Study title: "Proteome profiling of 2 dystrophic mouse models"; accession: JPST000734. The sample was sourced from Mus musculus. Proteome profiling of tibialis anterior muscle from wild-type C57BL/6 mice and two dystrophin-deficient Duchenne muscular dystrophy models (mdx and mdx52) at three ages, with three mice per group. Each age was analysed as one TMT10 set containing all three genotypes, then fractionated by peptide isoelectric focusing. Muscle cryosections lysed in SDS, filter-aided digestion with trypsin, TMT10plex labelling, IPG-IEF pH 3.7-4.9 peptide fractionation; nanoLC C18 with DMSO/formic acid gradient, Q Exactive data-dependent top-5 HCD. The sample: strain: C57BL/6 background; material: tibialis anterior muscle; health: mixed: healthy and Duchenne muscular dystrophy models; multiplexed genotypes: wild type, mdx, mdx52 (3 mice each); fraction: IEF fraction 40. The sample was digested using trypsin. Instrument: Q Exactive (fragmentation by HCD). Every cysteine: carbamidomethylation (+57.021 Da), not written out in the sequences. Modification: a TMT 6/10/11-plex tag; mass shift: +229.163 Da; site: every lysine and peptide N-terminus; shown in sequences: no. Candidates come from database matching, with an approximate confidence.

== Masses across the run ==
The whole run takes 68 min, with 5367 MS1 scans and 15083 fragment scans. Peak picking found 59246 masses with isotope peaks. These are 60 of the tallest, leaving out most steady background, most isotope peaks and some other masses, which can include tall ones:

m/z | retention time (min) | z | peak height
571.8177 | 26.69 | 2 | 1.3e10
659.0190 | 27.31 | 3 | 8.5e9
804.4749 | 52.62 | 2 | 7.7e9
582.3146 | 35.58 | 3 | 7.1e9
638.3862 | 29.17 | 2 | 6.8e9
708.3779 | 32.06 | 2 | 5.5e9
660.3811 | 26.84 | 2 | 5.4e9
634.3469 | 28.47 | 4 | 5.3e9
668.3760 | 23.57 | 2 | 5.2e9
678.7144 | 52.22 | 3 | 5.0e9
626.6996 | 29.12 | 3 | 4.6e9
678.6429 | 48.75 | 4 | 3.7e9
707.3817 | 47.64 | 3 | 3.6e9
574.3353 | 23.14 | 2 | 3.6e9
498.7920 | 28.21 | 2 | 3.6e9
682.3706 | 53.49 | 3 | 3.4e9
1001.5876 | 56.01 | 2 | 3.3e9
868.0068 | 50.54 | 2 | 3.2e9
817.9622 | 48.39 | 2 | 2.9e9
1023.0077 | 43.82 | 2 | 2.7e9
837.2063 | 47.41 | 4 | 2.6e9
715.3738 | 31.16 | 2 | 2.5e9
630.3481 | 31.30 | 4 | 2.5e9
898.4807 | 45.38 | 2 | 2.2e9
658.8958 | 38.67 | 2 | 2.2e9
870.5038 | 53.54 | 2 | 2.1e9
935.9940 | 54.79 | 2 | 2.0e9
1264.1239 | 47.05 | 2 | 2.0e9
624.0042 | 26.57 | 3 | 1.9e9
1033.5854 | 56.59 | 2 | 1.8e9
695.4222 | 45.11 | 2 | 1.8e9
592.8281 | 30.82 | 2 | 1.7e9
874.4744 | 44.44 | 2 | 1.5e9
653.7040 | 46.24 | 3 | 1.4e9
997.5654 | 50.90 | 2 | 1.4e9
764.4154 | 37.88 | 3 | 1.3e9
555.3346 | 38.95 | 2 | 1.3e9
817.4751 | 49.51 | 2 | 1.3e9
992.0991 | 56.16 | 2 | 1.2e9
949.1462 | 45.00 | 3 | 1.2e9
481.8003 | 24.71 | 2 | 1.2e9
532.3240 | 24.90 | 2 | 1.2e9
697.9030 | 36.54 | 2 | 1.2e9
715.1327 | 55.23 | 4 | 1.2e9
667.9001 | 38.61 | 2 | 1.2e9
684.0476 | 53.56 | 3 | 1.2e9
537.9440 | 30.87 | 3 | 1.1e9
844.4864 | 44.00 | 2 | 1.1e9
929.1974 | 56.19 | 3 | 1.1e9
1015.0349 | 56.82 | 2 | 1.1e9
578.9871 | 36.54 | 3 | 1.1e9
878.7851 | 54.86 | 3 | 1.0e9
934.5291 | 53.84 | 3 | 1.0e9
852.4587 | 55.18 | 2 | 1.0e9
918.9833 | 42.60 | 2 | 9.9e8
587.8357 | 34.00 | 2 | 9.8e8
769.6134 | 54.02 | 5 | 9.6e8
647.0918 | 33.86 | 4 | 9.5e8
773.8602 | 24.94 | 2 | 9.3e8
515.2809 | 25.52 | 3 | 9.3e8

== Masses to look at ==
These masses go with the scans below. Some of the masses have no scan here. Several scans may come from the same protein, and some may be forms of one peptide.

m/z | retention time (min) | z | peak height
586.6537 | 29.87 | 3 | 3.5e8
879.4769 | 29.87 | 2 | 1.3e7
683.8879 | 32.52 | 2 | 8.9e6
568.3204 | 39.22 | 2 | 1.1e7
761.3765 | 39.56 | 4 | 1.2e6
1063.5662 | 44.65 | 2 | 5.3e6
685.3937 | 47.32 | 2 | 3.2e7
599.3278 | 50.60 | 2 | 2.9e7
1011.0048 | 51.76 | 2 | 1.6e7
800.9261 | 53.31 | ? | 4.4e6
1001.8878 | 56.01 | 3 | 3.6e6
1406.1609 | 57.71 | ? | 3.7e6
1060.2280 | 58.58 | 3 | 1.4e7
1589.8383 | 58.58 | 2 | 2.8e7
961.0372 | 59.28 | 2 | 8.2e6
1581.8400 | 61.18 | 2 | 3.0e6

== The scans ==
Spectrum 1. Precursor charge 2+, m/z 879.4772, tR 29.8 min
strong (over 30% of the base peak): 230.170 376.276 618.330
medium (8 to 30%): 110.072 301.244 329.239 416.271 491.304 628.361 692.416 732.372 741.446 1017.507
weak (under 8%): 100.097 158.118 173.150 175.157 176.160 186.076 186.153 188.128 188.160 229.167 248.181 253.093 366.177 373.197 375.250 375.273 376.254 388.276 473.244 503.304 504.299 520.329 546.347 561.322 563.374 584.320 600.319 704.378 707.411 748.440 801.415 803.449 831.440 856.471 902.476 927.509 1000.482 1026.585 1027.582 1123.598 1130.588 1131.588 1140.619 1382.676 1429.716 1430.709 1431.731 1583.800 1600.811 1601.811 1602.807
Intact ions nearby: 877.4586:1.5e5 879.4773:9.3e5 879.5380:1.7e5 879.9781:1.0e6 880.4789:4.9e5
Rank 1: VSSDNVADLHDK
Chance of being right: 0.99
Peak labels:
imm(H)	110.07
cleaved tag	230.17
int(HD)	253.09
a1	301.24
b1	329.24
int(DLH)	366.18
y1	376.28
a2	388.28
b2	416.27
y2	491.30
b3	503.30
b4-H2O	600.32
b4	618.33
y3	628.36
a5	704.38
b5	732.37
y4	741.45
a6	803.45
b6	831.44
y5	856.47
b7	902.48
y6	927.51
b8-NH3	1000.48
b8	1017.51
y7	1026.59
y7 isotope	1027.58
y8-NH3	1123.60
b9	1130.59
b9 isotope	1131.59
y8	1140.62
b11	1382.68
y11	1429.72
y11 isotope	1430.71

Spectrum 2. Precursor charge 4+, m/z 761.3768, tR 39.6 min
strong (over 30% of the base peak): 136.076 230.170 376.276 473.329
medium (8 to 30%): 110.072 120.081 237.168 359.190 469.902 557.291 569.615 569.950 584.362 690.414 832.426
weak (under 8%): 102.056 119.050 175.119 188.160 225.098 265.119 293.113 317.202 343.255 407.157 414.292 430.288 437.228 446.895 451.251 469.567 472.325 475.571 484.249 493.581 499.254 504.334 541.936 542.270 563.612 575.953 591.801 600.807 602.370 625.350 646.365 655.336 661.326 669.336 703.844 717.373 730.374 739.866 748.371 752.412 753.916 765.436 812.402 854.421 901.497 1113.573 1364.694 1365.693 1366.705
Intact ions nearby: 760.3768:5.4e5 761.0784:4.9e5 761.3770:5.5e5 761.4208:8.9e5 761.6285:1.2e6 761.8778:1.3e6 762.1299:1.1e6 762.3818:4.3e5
Rank 1: TRDDALPDSHSAQTFYENYEPK
Chance of being right: 0.99
Peak labels:
imm(E)	102.06
imm(H)	110.07
imm(F)	120.08
imm(Y)	136.08
int(SH)	225.10
cleaved tag	230.17
y2++	237.17
int(YE-CO)	265.12
int(YE)	293.11
b4++	359.19
y1	376.28
int(YEN)	407.16
b6++	451.25
y2	473.33
b11+++	475.57
b12+++	499.25
b13+++	541.94
b13+++ isotope	542.27
b8++	557.29
y3-H2O	584.36
b9-H2O++	591.80
b9++	600.81
y3	602.37
b10++	669.34
b11-H2O++	703.84
b4	717.37
b12++	748.37
y4	765.44
b13++	812.40
b6	901.50
b8	1113.57

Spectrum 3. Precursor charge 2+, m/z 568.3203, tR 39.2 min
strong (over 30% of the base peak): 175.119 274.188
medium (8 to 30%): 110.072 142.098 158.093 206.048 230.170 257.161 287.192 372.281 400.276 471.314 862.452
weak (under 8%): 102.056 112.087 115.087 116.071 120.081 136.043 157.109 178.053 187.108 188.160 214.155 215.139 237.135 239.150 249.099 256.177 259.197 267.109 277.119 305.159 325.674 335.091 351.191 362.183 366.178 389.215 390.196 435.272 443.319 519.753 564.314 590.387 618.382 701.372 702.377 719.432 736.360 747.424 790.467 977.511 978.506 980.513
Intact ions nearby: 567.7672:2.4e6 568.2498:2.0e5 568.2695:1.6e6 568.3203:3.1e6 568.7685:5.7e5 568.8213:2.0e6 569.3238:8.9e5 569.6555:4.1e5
Rank 1: GIAFEDVR
Chance of being right: 0.99
Peak labels:
imm(E)	102.06
imm(R-NH3)	112.09
imm(F)	120.08
y1-H2O	157.11
y1-NH3	158.09
y1	175.12
cleaved tag	230.17
y2-H2O	256.18
y2-NH3	257.16
a1	259.20
y2	274.19
int(FE)	277.12
b1	287.19
a2	372.28
y3	389.22
b2	400.28
a3	443.32
b3	471.31
a4	590.39
b4	618.38
a5	719.43
y6	736.36
b5	747.42
b6	862.45

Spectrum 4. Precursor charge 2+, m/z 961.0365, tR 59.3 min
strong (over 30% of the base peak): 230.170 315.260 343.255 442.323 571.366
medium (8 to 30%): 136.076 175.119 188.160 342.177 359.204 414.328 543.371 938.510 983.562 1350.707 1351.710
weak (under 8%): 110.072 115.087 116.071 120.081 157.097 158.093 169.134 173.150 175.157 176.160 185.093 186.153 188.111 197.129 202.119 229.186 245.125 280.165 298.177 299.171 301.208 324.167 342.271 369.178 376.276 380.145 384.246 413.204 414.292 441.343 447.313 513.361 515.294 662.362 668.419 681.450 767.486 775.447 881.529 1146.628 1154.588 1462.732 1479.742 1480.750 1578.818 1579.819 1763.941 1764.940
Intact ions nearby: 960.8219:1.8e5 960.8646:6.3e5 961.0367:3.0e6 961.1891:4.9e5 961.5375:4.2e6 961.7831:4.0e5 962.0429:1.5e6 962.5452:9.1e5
Rank 1: LVEPVTDYLFGVPSR
Chance of being right: 0.99
Peak labels:
imm(F)	120.08
imm(Y)	136.08
int(GV)	157.10
y1-NH3	158.09
int(PV-CO)	169.13
y1	175.12
int(PS)	185.09
int(PV)	197.13
cleaved tag	230.17
y2-NH3	245.13
int(PVT-H2O)	280.17
int(PVT)	298.18
a1	315.26
y3-NH3	342.18
b1	343.26
y3	359.20
int(TDY)	380.15
int(PVTD)	413.20
a2	414.33
b2	442.32
y5	515.29
a3	543.37
b3	571.37
y6	662.36
b4	668.42
b5	767.49
y7	775.45
y8	938.51
b7	983.56
b8	1146.63
y10	1154.59
y12	1350.71
y12 isotope	1351.71
y13-NH3	1462.73
y13	1479.74
y14	1578.82
y14 isotope	1579.82

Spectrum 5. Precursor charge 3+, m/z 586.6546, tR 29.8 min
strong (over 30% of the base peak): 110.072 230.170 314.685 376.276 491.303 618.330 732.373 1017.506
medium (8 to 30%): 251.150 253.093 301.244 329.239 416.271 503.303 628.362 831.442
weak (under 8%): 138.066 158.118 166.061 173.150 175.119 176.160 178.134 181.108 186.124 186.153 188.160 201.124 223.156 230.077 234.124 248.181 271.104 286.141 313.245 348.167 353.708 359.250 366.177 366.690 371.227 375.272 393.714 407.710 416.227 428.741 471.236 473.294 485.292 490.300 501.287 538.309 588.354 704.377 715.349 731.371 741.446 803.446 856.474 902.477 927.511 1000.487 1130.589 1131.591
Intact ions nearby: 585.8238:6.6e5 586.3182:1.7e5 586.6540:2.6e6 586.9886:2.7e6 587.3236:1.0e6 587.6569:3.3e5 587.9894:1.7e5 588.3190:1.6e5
Same neutral mass as scan 1, in a different charge state and at about the same time. Recurring here: that scan's b8, b9, y1, y2, y3, y4, y5 and y6.
Rank 1: VSSDNVADLHDK
Chance of being right: 0.99
Peak labels:
imm(H)	110.07
int(LH-CO)	223.16
int(DN)	230.08
cleaved tag	230.17
int(LH)	251.15
int(HD)	253.09
int(VAD)	286.14
a1	301.24
y3++	314.69
b1	329.24
y1-NH3	359.25
int(DLH)	366.18
y4++	371.23
y1	376.28
b2	416.27
y5++	428.74
y2-H2O	473.29
b3-H2O	485.29
y2	491.30
b3	503.30
b4	618.33
y3	628.36
a5	704.38
b5	732.37
y4	741.45
a6	803.45
b6	831.44
y5	856.47
b7	902.48
y6	927.51
b8-NH3	1000.49
b8	1017.51
b9	1130.59
b9 isotope	1131.59

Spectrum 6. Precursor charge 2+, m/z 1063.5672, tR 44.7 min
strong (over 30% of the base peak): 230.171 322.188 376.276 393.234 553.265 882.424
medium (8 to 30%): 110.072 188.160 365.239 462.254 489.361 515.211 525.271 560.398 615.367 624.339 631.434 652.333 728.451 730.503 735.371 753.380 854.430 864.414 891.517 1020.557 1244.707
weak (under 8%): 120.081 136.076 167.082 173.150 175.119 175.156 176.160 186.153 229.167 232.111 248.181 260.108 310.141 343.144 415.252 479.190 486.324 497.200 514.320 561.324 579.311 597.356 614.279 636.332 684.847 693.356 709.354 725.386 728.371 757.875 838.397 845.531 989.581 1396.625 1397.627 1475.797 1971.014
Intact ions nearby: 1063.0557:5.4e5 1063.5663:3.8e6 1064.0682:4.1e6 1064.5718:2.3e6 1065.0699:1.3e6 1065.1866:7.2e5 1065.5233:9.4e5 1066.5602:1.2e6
Rank 1: YCVTEPSAGSDVAAIK
Chance of being right: 0.99
Peak labels:
imm(Y)	136.08
cleaved tag	230.17
int(CV-CO)	232.11
int(CV)	260.11
a1	365.24
y1	376.28
b1	393.23
y2	489.36
int(PSAGSD)	515.21
a2	525.27
b2	553.27
y3	560.40
a3	624.34
y4	631.43
b3	652.33
a4	725.39
y5	730.50
b4-H2O	735.37
b4	753.38
y6	845.53
a5	854.43
b5-H2O	864.41
b5	882.42
y8	989.58
y11	1244.71
b11	1396.63
b11 isotope	1397.63

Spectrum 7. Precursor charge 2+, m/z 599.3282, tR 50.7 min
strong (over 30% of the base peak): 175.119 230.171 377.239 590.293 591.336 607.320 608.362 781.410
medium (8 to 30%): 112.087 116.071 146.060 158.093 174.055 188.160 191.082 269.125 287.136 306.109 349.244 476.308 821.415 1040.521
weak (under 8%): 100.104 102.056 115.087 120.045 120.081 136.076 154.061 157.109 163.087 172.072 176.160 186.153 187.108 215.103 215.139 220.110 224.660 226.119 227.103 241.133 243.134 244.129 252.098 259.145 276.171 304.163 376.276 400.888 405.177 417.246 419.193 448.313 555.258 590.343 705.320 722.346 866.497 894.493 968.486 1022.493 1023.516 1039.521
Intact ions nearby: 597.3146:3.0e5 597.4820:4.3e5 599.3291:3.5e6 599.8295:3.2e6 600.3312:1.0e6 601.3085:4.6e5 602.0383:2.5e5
Rank 1: FVDW(kyn)IER
Chance of being right: 0.90
Peak labels:
imm(E)	102.06
imm(R-NH3)	112.09
imm(F)	120.08
y1-H2O	157.11
y1-NH3	158.09
y1	175.12
int(VD-CO)	187.11
int(VD)	215.10
int(IE-CO)	215.14
cleaved tag	230.17
int(IE)	243.13
y2-NH3	287.14
y2	304.16
int(DW(kyn))	306.11
a1	349.24
b1	377.24
int(VDW(kyn))	405.18
y3	417.25
int(DW(kyn)I)	419.19
a2	448.31
b2	476.31
y4-NH3	590.29
b3	591.34
y4	607.32
y5-NH3	705.32
y5	722.35
b4	781.41
y6	821.42
a5	866.50
b5	894.49

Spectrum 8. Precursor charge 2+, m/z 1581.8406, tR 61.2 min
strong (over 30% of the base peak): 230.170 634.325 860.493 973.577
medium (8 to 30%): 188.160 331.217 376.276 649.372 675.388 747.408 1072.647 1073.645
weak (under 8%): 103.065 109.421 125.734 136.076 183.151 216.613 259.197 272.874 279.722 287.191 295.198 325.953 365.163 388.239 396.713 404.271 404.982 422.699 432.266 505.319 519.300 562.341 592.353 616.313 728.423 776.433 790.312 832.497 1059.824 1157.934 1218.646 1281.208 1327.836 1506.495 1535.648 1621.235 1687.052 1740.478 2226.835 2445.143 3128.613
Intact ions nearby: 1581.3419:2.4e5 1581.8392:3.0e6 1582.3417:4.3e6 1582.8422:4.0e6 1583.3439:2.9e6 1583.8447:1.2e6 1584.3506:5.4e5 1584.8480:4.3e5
Rank 1: TTSDLLLVM(ox)SNLYSLNAGSLTMSEK
Chance of being right: 0.45
Other possibilities: TTSDLLLVMSNLYSLNAGSLTM(ox)SEK (confidence 0.45)
Positional isomers that this scan does not fully resolve.
Peak labels under the best match:
imm(Y)	136.08
cleaved tag	230.17
b1	331.22
y1	376.28
a2	404.27
b2	432.27
y2	505.32
b3	519.30
y3	592.35
b4-H2O	616.31
b4	634.33
b5	747.41
a6	832.50
b6	860.49
b7	973.58
b8	1072.65
b8 isotope	1073.65

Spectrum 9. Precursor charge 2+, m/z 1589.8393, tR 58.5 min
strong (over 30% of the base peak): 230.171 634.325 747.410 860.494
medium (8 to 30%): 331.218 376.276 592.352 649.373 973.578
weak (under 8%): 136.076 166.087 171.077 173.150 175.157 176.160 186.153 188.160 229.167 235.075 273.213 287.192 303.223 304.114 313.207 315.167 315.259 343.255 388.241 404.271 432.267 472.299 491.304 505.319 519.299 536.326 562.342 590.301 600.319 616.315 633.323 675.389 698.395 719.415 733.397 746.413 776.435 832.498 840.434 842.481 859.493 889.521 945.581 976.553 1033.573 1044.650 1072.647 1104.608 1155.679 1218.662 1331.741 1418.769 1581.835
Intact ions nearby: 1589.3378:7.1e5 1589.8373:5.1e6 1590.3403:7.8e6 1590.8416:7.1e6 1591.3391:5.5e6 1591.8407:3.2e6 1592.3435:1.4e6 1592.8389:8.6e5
Rank 1: TTSDLLLVM(ox)SNLYSLNAGSLTM(ox)SEK
Chance of being right: 0.99
Peak labels:
imm(Y)	136.08
cleaved tag	230.17
int(M(ox)S)	235.08
a1	303.22
int(TSD)	304.11
int(SNL)	315.17
b1	331.22
y1	376.28
a2	404.27
b2	432.27
a3	491.30
y2	505.32
b3	519.30
y3	592.35
b4-H2O	616.32
b4	634.33
y4-CH4SO	675.39
a5	719.42
b5	747.41
y5-CH4SO	776.44
a6	832.50
y5	840.43
b6-H2O	842.48
b6	860.49
y6-CH4SO	889.52
a7	945.58
b7	973.58
y7-CH4SO	976.55
y8-CH4SO	1033.57
a8	1044.65
b8	1072.65
y9-CH4SO	1104.61
b9-CH4SO	1155.68
y10-CH4SO	1218.66
y11-CH4SO	1331.74
y12-CH4SO	1418.77
y13-CH4SO	1581.84

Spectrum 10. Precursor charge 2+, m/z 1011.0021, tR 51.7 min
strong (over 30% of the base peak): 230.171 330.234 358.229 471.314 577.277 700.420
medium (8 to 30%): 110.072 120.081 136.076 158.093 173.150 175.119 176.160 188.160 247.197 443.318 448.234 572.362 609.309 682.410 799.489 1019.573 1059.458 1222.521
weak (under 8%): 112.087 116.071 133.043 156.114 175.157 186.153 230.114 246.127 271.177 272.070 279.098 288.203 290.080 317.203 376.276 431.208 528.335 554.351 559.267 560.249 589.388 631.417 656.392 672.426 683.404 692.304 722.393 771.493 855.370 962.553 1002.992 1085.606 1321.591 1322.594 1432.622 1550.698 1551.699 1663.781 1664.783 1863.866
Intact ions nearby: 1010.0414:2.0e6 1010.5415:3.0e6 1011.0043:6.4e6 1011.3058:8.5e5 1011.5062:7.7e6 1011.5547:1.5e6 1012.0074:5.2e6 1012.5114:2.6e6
Rank 1: QITQVYGFYDECLR
Chance of being right: 0.99
Peak labels:
imm(R-NH3)	112.09
imm(F)	120.08
imm(C(cam))	133.04
imm(Y)	136.08
y1-NH3	158.09
y1	175.12
int(TQ)	230.11
cleaved tag	230.17
y2-NH3	271.18
int(EC-H2O)	272.07
int(YD)	279.10
y2	288.20
int(EC)	290.08
a1	330.23
b1	358.23
y3-NH3	431.21
a2	443.32
y3	448.23
b2	471.31
b3-H2O	554.35
y4-H2O	559.27
y4-NH3	560.25
b3	572.36
y4	577.28
a4	672.43
b4-H2O	682.41
y5	692.30
b4	700.42
a5	771.49
b5	799.49
y6	855.37
b6	962.55
b7	1019.57
y8	1059.46
y9	1222.52
y10	1321.59
y10 isotope	1322.59
y11-NH3	1432.62
y12	1550.70
y12 isotope	1551.70
y13	1663.78
y13 isotope	1664.78

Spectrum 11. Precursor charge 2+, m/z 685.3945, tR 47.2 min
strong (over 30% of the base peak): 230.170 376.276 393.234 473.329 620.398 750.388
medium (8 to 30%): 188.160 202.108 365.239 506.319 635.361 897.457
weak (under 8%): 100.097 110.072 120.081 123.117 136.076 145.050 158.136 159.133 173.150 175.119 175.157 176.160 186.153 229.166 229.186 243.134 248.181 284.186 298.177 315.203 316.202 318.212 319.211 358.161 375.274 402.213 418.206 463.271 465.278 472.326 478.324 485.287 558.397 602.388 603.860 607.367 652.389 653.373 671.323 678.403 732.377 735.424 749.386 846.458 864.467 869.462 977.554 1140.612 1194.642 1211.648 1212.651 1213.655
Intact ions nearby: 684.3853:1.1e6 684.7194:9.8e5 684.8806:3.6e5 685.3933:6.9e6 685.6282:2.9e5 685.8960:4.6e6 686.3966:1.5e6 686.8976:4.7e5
Rank 1: YLEDFPK
Chance of being right: 0.99
Peak labels:
imm(F)	120.08
imm(Y)	136.08
cleaved tag	230.17
int(LE)	243.13
int(LED)	358.16
a1	365.24
y1	376.28
b1	393.23
y2	473.33
a2	478.32
b2	506.32
y3-H2O	602.39
a3	607.37
y3	620.40
b3	635.36
b4-H2O	732.38
y4	735.42
b4	750.39
y5-H2O	846.46
y5	864.47
a5	869.46
b5	897.46
y6	977.55

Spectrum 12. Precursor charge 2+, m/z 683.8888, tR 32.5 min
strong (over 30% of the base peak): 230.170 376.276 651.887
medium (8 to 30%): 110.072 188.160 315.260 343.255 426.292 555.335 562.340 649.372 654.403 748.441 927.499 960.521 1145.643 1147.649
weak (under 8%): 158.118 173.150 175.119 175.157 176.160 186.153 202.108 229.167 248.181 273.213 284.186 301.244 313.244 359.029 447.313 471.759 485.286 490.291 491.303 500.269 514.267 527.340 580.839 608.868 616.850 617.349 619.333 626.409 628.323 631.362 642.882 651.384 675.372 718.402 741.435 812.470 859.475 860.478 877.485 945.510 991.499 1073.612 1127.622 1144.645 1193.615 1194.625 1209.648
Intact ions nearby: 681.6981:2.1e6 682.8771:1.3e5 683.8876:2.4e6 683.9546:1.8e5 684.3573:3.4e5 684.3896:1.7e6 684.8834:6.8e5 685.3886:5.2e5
Rank 1: LM(ox)EVSADK
Chance of being right: 0.99
Peak labels:
cleaved tag	230.17
a1	315.26
b1	343.26
y1	376.28
b2-CH4SO	426.29
b2	490.29
y2	491.30
b3-CH4SO	555.34
y3	562.34
b3	619.33
y4-H2O	631.36
y4	649.37
parent-CH4SO++	651.89
b4-CH4SO	654.40
parent-NH3++	675.37
b4	718.40
b5-CH4SO	741.44
y5	748.44
b6-CH4SO	812.47
y6-H2O	859.48
y6-H2O isotope	860.48
y6	877.49
b7-CH4SO	927.50
y7-CH4SO	960.52
b7	991.50

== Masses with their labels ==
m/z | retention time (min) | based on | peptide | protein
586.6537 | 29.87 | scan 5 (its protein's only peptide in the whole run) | VSSDNVADLHDK | Psmb5 (rests on one peptide)
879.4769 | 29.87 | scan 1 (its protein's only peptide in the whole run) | VSSDNVADLHDK | Psmb5 (rests on one peptide)
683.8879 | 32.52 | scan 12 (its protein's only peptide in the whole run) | LM(ox)EVSADK | Ssb (rests on one peptide)
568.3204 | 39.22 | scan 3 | GIAFEDVR | Acadm
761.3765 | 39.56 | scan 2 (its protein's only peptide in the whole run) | TRDDALPDSHSAQTFYENYEPK | Phkg1 (rests on one peptide)
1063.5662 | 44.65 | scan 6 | YCVTEPSAGSDVAAIK | Acadm
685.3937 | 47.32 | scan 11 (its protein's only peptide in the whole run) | YLEDFPK | Mrps31 (rests on one peptide)
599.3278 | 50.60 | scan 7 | FVDW(kyn)IER | Plg
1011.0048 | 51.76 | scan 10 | QITQVYGFYDECLR | Ppp2ca (or a close relative)
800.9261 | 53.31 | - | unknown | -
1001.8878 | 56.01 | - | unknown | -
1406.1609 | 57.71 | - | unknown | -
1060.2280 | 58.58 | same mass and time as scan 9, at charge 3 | TTSDLLLVM(ox)SNLYSLNAGSLTM(ox)SEK | Ugp2
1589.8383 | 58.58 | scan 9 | TTSDLLLVM(ox)SNLYSLNAGSLTM(ox)SEK | Ugp2
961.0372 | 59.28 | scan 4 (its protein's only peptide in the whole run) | LVEPVTDYLFGVPSR | Pdgfrb (rests on one peptide)
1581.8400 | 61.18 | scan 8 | TTSDLLLVM(ox)SNLYSLNAGSLTMSEK (site uncertain) | Ugp2

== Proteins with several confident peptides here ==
- Scans 3 and 6: 2 peptides of Medium-chain specific acyl-CoA dehydrogenase, mitochondrial (Acadm, P45952). These scans cover residues 158-173 and 249-256 of its 421 residues.